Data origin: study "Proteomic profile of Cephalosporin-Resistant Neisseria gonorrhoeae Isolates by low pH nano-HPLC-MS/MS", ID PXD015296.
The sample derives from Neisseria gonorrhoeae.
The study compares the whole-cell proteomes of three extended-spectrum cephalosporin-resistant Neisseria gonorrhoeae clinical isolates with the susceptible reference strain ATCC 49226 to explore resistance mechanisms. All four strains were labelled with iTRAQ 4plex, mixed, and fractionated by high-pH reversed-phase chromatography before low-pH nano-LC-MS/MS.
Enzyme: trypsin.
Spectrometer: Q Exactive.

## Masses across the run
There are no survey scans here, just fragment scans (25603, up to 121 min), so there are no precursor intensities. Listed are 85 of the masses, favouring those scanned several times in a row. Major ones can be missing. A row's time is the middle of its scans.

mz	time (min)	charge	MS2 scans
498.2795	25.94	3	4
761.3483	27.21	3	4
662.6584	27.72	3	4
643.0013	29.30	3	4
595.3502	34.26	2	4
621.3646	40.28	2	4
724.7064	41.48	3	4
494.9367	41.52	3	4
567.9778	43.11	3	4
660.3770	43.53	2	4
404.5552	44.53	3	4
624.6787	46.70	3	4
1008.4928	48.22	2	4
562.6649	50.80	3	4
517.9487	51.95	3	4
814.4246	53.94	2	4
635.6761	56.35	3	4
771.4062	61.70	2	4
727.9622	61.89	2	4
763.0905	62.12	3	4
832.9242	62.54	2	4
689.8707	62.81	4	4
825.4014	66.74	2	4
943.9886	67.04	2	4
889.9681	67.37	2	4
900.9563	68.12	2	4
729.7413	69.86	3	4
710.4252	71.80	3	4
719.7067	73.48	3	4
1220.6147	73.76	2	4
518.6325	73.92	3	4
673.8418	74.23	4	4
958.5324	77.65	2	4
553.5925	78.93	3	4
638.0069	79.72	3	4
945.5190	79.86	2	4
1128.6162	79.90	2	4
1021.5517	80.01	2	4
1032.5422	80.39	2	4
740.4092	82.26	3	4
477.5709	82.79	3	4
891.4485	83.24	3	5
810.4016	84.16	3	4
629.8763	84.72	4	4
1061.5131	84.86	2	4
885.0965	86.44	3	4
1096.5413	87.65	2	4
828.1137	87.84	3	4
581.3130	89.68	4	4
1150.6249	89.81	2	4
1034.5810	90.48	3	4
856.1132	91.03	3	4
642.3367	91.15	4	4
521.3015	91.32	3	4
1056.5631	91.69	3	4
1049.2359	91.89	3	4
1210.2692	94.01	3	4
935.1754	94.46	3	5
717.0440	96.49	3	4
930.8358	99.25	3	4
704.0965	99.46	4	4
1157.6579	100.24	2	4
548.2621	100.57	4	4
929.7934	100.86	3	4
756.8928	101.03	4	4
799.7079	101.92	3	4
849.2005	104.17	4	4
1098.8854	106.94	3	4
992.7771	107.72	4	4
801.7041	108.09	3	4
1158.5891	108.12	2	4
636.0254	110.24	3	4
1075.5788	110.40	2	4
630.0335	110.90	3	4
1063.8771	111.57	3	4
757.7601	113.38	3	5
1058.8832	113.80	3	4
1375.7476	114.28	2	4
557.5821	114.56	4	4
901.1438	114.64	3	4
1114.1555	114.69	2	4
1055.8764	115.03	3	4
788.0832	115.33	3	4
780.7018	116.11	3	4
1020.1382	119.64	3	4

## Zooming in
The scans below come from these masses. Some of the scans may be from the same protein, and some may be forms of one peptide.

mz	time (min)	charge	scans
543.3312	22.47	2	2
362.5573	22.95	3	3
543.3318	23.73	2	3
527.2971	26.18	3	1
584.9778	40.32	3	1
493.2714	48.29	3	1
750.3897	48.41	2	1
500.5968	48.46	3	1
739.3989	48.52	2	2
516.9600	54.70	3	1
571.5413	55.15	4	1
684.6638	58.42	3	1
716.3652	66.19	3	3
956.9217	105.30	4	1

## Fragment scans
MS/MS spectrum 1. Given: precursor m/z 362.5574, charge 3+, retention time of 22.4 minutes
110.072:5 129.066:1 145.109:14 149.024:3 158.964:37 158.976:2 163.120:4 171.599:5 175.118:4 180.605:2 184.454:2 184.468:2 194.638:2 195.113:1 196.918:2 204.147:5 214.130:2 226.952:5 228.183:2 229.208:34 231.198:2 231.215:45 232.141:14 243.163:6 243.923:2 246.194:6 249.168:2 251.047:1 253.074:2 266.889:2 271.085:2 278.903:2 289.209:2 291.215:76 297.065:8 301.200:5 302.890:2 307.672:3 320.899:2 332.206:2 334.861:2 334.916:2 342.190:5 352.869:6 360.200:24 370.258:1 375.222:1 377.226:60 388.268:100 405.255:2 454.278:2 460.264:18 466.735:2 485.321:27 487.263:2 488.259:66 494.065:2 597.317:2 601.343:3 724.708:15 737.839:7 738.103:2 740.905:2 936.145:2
Annotated peaks: cleaved tag (145.109) | y2++ (194.638) | int PP (195.113) | a1 (204.147) | b1 (232.141) | y3++ (243.163) | y1 (291.215) | a2 (332.206) | b2-H2O (342.190) | b2 (360.200) | y2-H2O (370.258) | y2 (388.268) | a3 (460.264) | y3 (485.321) | b3 (488.259) | b4 (601.343)
Best hit: [+144.1021]-SQQLPPK[+144.1021]
Probability: 0.99
Could also be: n/a
From: Small ribosomal subunit protein bS21 (rpsU, Q5F506)

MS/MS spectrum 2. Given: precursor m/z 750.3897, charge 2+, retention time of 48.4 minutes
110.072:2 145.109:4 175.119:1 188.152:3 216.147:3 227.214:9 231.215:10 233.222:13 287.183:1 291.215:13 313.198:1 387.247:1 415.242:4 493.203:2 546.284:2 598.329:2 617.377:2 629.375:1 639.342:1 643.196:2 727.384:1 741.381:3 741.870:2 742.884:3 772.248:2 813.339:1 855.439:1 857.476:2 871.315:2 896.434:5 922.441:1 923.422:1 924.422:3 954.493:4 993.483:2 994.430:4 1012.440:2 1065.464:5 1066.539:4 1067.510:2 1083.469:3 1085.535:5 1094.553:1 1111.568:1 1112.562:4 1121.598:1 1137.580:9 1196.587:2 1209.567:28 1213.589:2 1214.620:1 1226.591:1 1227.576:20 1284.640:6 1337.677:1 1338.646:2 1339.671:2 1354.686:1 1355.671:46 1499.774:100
Annotated peaks: cleaved tag (145.109) | a1 (188.152) | b1 (216.147) | b2 (287.183) | y1 (291.215) | a3 (387.247) | b3 (415.242) | b4 (546.284) | y5 (727.384) | parent-H2O++ (741.381) | parent-NH3++ (741.870) | y6 (855.439) | a7 (896.434) | b7 (924.422) | y7 (954.493) | a9 (1066.539) | y8-H2O (1067.510) | y8 (1085.535) | b9 (1094.553) | y9-NH3 (1196.587) | b10 (1209.567) | y9 (1213.589) | y10 (1284.640) | parent (1499.774)
Best hit: [+144.1021]-AAQMVQEGLDK[+144.1021] with a sodium ion in place of a proton (+21.982 Da) (unlocalised)
Probability: 0.90
Could also be: n/a
From: Anthranilate synthase component 1 (trpE, Q9WW00)

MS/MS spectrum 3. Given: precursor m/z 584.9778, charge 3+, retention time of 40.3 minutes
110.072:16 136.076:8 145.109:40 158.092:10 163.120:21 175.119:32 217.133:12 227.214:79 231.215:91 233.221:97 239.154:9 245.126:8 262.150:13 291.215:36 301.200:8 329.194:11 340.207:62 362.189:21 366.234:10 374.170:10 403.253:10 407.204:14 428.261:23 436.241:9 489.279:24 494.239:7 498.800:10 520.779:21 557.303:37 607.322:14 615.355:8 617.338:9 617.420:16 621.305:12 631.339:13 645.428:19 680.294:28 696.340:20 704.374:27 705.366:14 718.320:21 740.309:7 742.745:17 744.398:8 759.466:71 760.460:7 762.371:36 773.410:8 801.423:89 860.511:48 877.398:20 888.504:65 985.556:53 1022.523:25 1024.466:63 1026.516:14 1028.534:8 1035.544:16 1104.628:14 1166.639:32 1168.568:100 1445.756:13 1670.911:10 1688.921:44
Annotated peaks: cleaved tag (145.109) | y1-NH3 (158.092) | y1 (175.119) | y3-CH4SO (329.194) | y4-CH4SO (428.261) | b5-NH3++ (436.241) | y5-CH4SO (557.303) | a3 (617.420) | y5 (621.305) | b8++ (631.339) | b3 (645.428) | y6-CH4SO (704.374) | b4 (759.466) | y7-CH4SO (801.423) | a5 (860.511) | b5 (888.504) | b6 (985.556) | y11-CH4SO (1445.756)
Best hit: [+144.1021]-VK[+144.1021]ENEPFEVAM[+15.9949]R
Probability: 0.99
Could also be: n/a
From: Small ribosomal subunit protein bS21 (rpsU, Q5F506)

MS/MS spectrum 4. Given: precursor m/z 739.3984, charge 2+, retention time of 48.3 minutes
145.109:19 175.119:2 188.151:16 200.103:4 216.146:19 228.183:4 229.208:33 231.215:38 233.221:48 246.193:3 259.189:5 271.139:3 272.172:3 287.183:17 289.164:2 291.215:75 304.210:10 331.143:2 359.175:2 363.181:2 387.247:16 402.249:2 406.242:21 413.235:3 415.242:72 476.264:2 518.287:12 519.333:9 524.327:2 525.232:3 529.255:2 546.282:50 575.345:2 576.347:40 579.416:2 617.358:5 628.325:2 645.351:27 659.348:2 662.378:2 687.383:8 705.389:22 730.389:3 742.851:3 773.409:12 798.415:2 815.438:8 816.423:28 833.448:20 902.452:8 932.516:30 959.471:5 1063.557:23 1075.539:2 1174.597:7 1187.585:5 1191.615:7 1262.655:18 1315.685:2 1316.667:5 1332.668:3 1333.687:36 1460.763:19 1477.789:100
Relative to scan 2, the neutral mass is about 21.98 Da lighter. Shared peaks include scan 2's b1, b2, b3, b4 and y1. Shifted by that mass: scan 2's b7 to 902.452, b10 to 1187.585, y5 to 705.389, y6 to 833.448, y7 to 932.516.
Annotated peaks: cleaved tag (145.109) | a1 (188.151) | int AQ (200.103) | b1 (216.146) | a2 (259.189) | b2 (287.183) | y1 (291.215) | int AQM (331.143) | int QMV (359.175) | a3 (387.247) | y2 (406.242) | b3 (415.242) | a4 (518.287) | b4-NH3 (529.255) | b4 (546.282) | y4 (576.347) | a5 (617.358) | b5-NH3 (628.325) | b5 (645.351) | y5-H2O (687.383) | y5 (705.389) | parent-H2O++ (730.389) | b6 (773.409) | y6-H2O (815.438) | y6-NH3 (816.423) | y6 (833.448) | b7 (902.452) | y7 (932.516) | b8 (959.471) | y8 (1063.557) | y9-NH3 (1174.597) | b10 (1187.585) | y9 (1191.615) | y10 (1262.655) | parent (1477.789)
Best hit: [+144.1021]-AAQMVQEGLDK[+144.1021]
Probability: 0.99
Could also be: n/a
From: Anthranilate synthase component 1 (trpE, Q9WW00)

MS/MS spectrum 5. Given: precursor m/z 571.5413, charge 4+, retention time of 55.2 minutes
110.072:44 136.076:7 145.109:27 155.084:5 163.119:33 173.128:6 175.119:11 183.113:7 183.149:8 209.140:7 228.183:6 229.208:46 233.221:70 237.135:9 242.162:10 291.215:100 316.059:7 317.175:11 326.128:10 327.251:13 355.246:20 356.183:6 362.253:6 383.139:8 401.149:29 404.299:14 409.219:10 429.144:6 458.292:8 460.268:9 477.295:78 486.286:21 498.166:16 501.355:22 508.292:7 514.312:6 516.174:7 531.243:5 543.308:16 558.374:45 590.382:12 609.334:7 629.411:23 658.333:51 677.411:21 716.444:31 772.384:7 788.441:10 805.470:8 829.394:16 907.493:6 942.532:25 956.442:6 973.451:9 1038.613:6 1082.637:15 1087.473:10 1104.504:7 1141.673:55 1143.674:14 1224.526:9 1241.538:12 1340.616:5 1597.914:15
Annotated peaks: no ion series assigned
Best hit: unassigned

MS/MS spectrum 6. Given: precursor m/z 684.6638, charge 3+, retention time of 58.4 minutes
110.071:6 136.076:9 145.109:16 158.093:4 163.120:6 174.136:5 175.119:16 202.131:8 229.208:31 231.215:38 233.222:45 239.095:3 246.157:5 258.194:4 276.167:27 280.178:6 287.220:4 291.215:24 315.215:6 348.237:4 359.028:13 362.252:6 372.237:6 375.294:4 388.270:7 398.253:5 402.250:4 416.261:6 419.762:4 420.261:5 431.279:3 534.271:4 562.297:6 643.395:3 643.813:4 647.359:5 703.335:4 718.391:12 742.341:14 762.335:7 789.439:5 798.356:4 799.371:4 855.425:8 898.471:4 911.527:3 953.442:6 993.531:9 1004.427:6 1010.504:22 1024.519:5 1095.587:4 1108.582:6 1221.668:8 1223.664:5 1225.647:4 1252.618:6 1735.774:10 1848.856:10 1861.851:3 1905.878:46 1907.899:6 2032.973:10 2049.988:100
Annotated peaks: cleaved tag (145.109) | y1-NH3 (158.093) | y1 (175.119) | y2 (246.157) | b1 (258.194) | b3 (534.271) | b4 (647.359) | b5 (718.391) | y7 (762.335) | b6 (789.439) | y10 (1004.427)
Best hit: [+144.1021]-LM[+15.9949]ELAAQMGGQGSNEEAR
Probability: 0.90
Could also be: n/a
From: Conjugal transfer protein TraH (ESCNG_190044, A0AB74ENW8)

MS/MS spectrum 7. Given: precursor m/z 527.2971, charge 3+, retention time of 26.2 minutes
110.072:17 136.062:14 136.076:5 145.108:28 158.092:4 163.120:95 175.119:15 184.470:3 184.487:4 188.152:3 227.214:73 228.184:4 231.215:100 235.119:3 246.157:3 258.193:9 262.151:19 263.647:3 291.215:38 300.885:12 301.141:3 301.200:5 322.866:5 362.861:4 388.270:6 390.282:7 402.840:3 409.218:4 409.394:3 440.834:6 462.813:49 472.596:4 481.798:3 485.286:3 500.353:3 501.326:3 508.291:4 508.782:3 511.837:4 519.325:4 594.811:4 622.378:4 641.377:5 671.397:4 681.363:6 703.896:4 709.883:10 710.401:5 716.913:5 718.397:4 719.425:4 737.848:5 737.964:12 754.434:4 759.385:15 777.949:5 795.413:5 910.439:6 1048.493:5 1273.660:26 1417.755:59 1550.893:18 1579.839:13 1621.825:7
Annotated peaks: no ion series assigned
Best hit: unassigned

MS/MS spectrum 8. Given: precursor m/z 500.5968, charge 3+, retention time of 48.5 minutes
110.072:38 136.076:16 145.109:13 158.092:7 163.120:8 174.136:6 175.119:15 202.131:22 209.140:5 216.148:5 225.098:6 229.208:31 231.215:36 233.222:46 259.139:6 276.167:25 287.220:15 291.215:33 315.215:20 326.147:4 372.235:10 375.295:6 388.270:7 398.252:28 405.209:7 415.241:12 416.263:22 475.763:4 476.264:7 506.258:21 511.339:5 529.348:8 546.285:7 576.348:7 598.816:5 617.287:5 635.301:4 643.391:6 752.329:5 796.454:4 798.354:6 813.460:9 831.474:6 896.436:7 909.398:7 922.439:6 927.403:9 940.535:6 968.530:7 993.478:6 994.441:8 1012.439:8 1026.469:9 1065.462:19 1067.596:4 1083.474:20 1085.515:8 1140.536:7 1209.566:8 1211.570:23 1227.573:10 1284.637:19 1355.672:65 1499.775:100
Annotated peaks: cleaved tag (145.109) | b1 (216.148) | y1 (291.215) | b3 (415.241) | b4 (546.285) | y4 (576.348) | b10 (1209.566) | y10 (1284.637) | parent (1499.775)
Best hit: [+144.1021]-AAQMVQEGLDK[+144.1021] + a sodium ion in place of a proton (+21.982 Da) (site open)
Probability: 0.25
Could also be: none of these (confidence 0.75)
From: Anthranilate synthase component 1 (trpE, Q9WW00), if the peptide is right

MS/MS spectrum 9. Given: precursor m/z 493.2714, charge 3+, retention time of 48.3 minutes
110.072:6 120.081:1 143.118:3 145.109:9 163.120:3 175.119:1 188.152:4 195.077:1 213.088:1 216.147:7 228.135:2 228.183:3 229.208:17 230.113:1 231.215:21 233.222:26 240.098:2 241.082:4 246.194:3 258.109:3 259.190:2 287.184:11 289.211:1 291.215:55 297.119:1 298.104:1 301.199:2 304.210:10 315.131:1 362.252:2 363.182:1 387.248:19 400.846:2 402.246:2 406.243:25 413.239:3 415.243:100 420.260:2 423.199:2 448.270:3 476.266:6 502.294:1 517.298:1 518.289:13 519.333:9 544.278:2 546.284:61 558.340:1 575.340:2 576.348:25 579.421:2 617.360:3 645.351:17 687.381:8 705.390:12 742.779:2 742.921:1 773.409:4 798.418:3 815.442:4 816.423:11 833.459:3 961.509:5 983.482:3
Same neutral mass as scan 4, at another charge and at about the same time. Recurring here: scan 4's b3, b4, b5, b6, y1, y2, y4 and y5.
Annotated peaks: cleaved tag (145.109) | a1 (188.152) | b1 (216.147) | int VQ (228.135) | int QE-CO (230.113) | int QE-H2O (240.098) | int QE (258.109) | a2 (259.190) | b2 (287.184) | y1 (291.215) | int QEG-H2O (297.119) | int QEG (315.131) | a3 (387.248) | y2 (406.243) | b3 (415.243) | a4 (518.289) | b4 (546.284) | y4-H2O (558.340) | y4 (576.348) | a5 (617.360) | b5 (645.351) | y5-H2O (687.381) | y5 (705.390) | b6 (773.409) | y6-H2O (815.442) | y6-NH3 (816.423)
Best hit: [+144.1021]-AAQMVQEGLDK[+144.1021]
Probability: 0.99
Could also be: n/a
From: Anthranilate synthase component 1 (trpE, Q9WW00)

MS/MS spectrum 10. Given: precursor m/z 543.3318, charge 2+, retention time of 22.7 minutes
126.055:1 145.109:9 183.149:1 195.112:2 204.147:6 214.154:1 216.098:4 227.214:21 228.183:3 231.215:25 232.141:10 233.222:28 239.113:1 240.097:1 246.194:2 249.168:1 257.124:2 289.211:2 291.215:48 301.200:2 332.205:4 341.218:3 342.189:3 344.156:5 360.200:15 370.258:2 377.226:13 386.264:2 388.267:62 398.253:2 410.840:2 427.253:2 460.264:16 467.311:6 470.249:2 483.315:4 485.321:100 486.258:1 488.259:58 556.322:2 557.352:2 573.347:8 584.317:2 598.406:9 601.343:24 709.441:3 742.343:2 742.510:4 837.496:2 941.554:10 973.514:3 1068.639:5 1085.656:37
Same neutral mass as scan 1, in a different charge state and at about the same time. Shared peaks include that scan's b1, b2, b3, b4, y1, y2 and y3.
Annotated peaks: cleaved tag (145.109) | int PP (195.112) | a1 (204.147) | b1 (232.141) | int QQ (257.124) | y1 (291.215) | a2 (332.205) | b2-H2O (342.189) | b2 (360.200) | y2-H2O (370.258) | y2 (388.267) | a3 (460.264) | y3-H2O (467.311) | b3-H2O (470.249) | y3 (485.321) | b3 (488.259) | a4 (573.347) | b4-NH3 (584.317) | y4 (598.406) | b4 (601.343) | y5-NH3 (709.441) | y6-NH3 (837.496) | parent (1085.656)
Best hit: [+144.1021]-SQQLPPK[+144.1021]
Probability: 0.99
Could also be: n/a
From: Small ribosomal subunit protein bS21 (rpsU, Q5F506)

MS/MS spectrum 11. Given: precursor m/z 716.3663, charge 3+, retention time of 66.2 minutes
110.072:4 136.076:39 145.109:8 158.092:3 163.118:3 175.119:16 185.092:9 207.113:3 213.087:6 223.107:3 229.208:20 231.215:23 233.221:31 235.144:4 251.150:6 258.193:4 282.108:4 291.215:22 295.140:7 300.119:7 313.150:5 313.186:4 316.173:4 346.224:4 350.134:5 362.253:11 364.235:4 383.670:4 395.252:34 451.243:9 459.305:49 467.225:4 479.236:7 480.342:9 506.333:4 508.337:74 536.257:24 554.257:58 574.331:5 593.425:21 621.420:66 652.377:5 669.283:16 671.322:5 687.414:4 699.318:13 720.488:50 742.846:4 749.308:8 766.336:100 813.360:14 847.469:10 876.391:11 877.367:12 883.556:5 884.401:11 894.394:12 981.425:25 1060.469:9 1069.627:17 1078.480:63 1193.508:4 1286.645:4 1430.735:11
Annotated peaks: immonium H (110.072) | immonium Y (136.076) | cleaved tag (145.109) | y1-NH3 (158.092) | y1 (175.119) | int PS (185.092) | int DP (213.087) | int HL (251.150) | b1 (258.193) | int DPS-H2O (282.108) | int PSQ-H2O (295.140) | int DPS (300.119) | int PSQ (313.150) | int YAD (350.134) | int HLI (364.235) | y6++ (383.670) | b2 (395.252) | y3 (467.225) | a3 (480.342) | b3 (508.337) | y4 (554.257) | a4 (593.425) | b4 (621.420) | y5 (669.283) | b5 (720.488) | y6-NH3 (749.308) | y6 (766.336) | y7-H2O (876.391) | y7-NH3 (877.367) | b6 (883.556) | y7 (894.394) | y8 (981.425) | y9-H2O (1060.469) | y9 (1078.480) | y10 (1193.508)
Best hit: [+144.1021]-IHLIVYADPSQPDSYER
Probability: 0.99
Could also be: n/a
From: Anthranilate synthase component 1 (trpE, Q9WW00)
Further peaks fit a co-eluting peptide: [+144.1021]-GNYGYNAGSGEYGDM[+15.9949]IGM[+15.9949]GVLDPAK[+144.1021], charge 4, m/z 714.83; its peaks: y1 (291.215) | b2 (316.173) | y2 (362.253) | y3 (459.305) | b3 (479.236) | b4 (536.257) | y4 (574.331) | y5 (687.414) | b5 (699.318) | b6 (813.360) | b7 (884.401)

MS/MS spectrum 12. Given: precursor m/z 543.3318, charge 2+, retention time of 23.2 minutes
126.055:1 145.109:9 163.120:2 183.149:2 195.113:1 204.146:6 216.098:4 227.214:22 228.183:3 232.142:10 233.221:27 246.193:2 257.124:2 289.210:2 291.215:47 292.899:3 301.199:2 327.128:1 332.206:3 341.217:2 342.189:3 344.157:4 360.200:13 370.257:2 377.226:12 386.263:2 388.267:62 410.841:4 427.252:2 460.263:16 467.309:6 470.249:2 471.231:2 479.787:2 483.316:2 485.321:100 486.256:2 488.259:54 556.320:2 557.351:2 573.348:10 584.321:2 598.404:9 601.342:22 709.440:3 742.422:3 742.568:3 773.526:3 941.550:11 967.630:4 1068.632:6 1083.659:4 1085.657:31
The same precursor as scan 10. The peaks in common include that scan's b1, b2, b3, b4, y1, y2, y3 and y4.
Annotated peaks: cleaved tag (145.109) | int PP (195.113) | a1 (204.146) | b1 (232.142) | int QQ (257.124) | y1 (291.215) | a2 (332.206) | b2-H2O (342.189) | b2 (360.200) | y2-H2O (370.257) | y2 (388.267) | a3 (460.263) | y3-H2O (467.309) | b3-H2O (470.249) | b3-NH3 (471.231) | y3 (485.321) | b3 (488.259) | a4 (573.348) | b4-NH3 (584.321) | y4 (598.404) | b4 (601.342) | y5-NH3 (709.440) | parent (1085.657)
Best hit: [+144.1021]-SQQLPPK[+144.1021]
Probability: 0.99
Could also be: n/a
From: Small ribosomal subunit protein bS21 (rpsU, Q5F506)

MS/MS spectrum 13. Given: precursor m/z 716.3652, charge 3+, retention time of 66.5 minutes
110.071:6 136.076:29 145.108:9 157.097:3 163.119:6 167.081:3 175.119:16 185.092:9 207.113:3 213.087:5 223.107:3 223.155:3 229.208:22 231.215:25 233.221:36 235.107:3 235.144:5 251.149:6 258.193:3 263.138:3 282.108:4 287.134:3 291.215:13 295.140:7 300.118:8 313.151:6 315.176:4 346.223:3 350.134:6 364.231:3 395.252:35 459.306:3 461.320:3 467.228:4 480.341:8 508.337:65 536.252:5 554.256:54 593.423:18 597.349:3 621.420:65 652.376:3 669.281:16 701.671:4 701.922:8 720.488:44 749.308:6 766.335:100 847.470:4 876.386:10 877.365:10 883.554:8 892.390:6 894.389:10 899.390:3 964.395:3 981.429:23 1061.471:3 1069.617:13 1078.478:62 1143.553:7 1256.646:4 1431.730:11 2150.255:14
The same precursor as scan 11 and at about the same time. The peaks in common include scan 11's y1, y3, y4, y5, y6, y7, y8 and y9.
Annotated peaks: immonium H (110.071) | immonium Y (136.076) | cleaved tag (145.108) | int PS-CO (157.097) | int PS-H2O (167.081) | y1 (175.119) | int PS (185.092) | int YA-CO (207.113) | int DP (213.087) | int HL-CO (223.155) | int YA (235.107) | int VY-CO (235.144) | int HL (251.149) | b1 (258.193) | int VY (263.138) | int DPS-H2O (282.108) | y2-NH3 (287.134) | int PSQ-H2O (295.140) | int DPS (300.118) | int PSQ (313.151) | int YAD (350.134) | int HLI (364.231) | b2 (395.252) | y3 (467.228) | a3 (480.341) | b3 (508.337) | y4-H2O (536.252) | y4 (554.256) | a4 (593.423) | b4 (621.420) | y5 (669.281) | b5 (720.488) | y6-NH3 (749.308) | y6 (766.335) | y7-H2O (876.386) | y7-NH3 (877.365) | b6 (883.554) | y7 (894.389) | y8-NH3 (964.395) | y8 (981.429) | b8 (1069.617) | y9 (1078.478)
Best hit: [+144.1021]-IHLIVYADPSQPDSYER
Probability: 0.99
Could also be: n/a
From: Anthranilate synthase component 1 (trpE, Q9WW00)

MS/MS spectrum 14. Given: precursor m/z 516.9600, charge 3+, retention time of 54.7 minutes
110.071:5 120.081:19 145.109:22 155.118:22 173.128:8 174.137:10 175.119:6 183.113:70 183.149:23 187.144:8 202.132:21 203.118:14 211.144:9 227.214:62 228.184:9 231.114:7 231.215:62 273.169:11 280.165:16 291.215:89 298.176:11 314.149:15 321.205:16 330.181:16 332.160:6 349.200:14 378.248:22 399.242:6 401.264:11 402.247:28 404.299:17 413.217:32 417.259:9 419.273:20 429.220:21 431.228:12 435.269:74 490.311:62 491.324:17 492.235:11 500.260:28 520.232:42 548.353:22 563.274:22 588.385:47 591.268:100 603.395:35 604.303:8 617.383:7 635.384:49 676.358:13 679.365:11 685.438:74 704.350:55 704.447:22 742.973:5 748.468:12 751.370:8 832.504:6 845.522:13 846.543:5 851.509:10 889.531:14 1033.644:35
Annotated peaks: cleaved tag (145.109) | b1 (273.169) | int PLS-H2O (280.165) | y1 (291.215) | int PLS (298.176) | y2 (378.248) | y3-H2O (417.259) | y3 (435.269) | a3 (492.235) | b3 (520.232) | y4 (548.353) | a4 (563.274) | b4 (591.268) | y5 (635.384) | a5 (676.358) | b5 (704.350) | y6 (748.468) | y7 (845.522)
Best hit: [+144.1021]-QSC[+57.0215]AIPLSLGSK[+144.1021]
Probability: 0.99
Could also be: n/a
From: Anthranilate synthase component 1 (trpE, Q9WW00)

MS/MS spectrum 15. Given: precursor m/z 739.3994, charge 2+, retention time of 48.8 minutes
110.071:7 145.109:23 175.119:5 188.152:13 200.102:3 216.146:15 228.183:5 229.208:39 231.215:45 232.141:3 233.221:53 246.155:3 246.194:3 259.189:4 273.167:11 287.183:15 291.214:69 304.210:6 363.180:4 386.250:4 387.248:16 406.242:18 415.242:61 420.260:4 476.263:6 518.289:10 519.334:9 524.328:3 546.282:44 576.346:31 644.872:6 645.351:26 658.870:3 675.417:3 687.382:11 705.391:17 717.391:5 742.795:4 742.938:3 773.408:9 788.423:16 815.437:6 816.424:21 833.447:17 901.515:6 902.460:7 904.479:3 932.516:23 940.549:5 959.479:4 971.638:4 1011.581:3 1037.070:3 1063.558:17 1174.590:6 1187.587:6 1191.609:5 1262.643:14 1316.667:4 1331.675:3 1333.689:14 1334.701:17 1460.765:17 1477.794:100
Same precursor as scan 4. Recurring here: that scan's y2, y4, y5, y6, y7, y8, y9 and y10.
Annotated peaks: cleaved tag (145.109) | a1 (188.152) | int AQ (200.102) | b1 (216.146) | a2 (259.189) | b2 (287.183) | y1 (291.214) | a3 (387.248) | y2 (406.242) | b3 (415.242) | a4 (518.289) | b4 (546.282) | y4 (576.346) | b5 (645.351) | y5-H2O (687.382) | y5 (705.391) | b6 (773.408) | y6-H2O (815.437) | y6-NH3 (816.424) | y6 (833.447) | b7 (902.460) | y7 (932.516) | b8 (959.479) | y8 (1063.558) | y9-NH3 (1174.590) | b10 (1187.587) | y9 (1191.609) | y10 (1262.643) | parent (1477.794)
Best hit: [+144.1021]-AAQMVQEGLDK[+144.1021]
Probability: 0.99
Could also be: n/a
From: Anthranilate synthase component 1 (trpE, Q9WW00)

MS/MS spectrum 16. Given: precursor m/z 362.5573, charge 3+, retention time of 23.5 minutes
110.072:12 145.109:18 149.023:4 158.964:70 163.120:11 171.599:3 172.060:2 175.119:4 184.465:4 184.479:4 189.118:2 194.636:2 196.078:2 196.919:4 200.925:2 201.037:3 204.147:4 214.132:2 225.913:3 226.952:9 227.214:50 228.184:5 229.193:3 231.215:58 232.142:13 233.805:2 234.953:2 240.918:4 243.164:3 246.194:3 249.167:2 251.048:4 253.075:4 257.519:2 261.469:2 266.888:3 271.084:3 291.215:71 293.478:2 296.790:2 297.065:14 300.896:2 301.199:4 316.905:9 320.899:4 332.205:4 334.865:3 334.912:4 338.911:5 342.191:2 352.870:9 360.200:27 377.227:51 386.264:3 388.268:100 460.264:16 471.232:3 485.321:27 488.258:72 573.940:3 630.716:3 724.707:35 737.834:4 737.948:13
The same precursor as scan 1. Recurring here: scan 1's b1, b2, b3, y1, y2, y2++, y3 and y3++.
Annotated peaks: cleaved tag (145.109) | y2++ (194.636) | a1 (204.147) | b1 (232.142) | y3++ (243.164) | y1 (291.215) | a2 (332.205) | b2-H2O (342.191) | b2 (360.200) | y2 (388.268) | a3 (460.264) | b3-NH3 (471.232) | y3 (485.321) | b3 (488.258)
Best hit: [+144.1021]-SQQLPPK[+144.1021]
Probability: 0.99
Could also be: n/a
From: Small ribosomal subunit protein bS21 (rpsU, Q5F506)

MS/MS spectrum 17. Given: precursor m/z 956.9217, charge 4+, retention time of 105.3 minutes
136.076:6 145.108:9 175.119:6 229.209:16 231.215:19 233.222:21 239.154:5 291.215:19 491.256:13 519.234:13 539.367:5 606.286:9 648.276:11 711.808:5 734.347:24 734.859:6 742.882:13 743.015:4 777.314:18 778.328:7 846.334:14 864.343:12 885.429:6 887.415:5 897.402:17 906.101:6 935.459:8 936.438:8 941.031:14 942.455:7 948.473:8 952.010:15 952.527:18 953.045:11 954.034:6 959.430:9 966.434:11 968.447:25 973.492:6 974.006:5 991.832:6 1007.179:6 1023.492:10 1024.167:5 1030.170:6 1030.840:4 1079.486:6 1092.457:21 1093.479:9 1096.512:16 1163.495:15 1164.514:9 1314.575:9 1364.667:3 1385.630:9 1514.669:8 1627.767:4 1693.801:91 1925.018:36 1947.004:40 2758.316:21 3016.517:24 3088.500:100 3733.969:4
Annotated peaks: immonium Y (136.076) | cleaved tag (145.108) | y1 (175.119) | y4 (491.256) | b3 (519.234) | y5 (606.286) | b4 (648.276) | y6 (734.347) | b5 (777.314) | b6-H2O (846.334) | b6 (864.343) | y7 (897.402) | b7-H2O (959.430) | y8 (968.447) | y9-NH3 (1079.486) | b8 (1092.457) | y9 (1096.512) | b9 (1163.495) | y11 (1314.575) | y12 (1385.630) | y13 (1514.669) | y14 (1627.767)
Best hit: [+144.1021]-DMQEESLDAIDGMGMTQAEIEASMQAYQDTQSR isolated at M+1
Probability: 0.98
Could also be: n/a
From: Conjugal transfer protein TraH (ESCNG_190044, A0AB74ENW8)

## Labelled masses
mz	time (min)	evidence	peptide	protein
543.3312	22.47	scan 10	[+144.1021]-SQQLPPK[+144.1021]	rpsU
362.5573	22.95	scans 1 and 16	[+144.1021]-SQQLPPK[+144.1021]	rpsU
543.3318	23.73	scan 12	[+144.1021]-SQQLPPK[+144.1021]	rpsU
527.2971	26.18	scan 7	not assigned	-
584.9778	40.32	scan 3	[+144.1021]-VK[+144.1021]ENEPFEVAM[+15.9949]R	rpsU
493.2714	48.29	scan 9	[+144.1021]-AAQMVQEGLDK[+144.1021]	trpE
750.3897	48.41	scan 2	[+144.1021]-AAQMVQEGLDK[+144.1021] with a sodium ion in place of a proton (+21.982 Da); the site is not settled	trpE
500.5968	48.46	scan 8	[+144.1021]-AAQMVQEGLDK[+144.1021] with a sodium ion in place of a proton (+21.982 Da); the site is not settled (only a guess)	trpE, if the peptide is right
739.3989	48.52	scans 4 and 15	[+144.1021]-AAQMVQEGLDK[+144.1021]	trpE
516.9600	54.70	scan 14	[+144.1021]-QSC[+57.0215]AIPLSLGSK[+144.1021]	trpE
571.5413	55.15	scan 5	not assigned	-
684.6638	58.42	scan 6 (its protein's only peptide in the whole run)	[+144.1021]-LM[+15.9949]ELAAQMGGQGSNEEAR	Conjugal transfer protein TraH (A0AB74ENW8) (rests on one peptide)
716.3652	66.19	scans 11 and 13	[+144.1021]-IHLIVYADPSQPDSYER	trpE
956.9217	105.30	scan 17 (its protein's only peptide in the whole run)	[+144.1021]-DMQEESLDAIDGMGMTQAEIEASMQAYQDTQSR isolated at M+1	Conjugal transfer protein TraH (A0AB74ENW8) (rests on one peptide)

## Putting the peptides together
- Scans 1, 3, 10, 12 and 16: 2 peptides of Small ribosomal subunit protein bS21 (rpsU, Q5F506). These scans cover residues 6-17 and 62-68 of its 70 residues.
- Scans 2, 4, 9, 11, 13, 14 and 15: 3 peptides of Anthranilate synthase component 1 (trpE, Q9WW00). These scans cover residues 170-186, 200-211 and 481-491 of its 491 residues. Scan 8 may belong here too.
- Scans 6 and 17: 2 peptides of Conjugal transfer protein TraH (ESCNG_190044, A0AB74ENW8). These scans cover residues 12-62 of its 132 residues.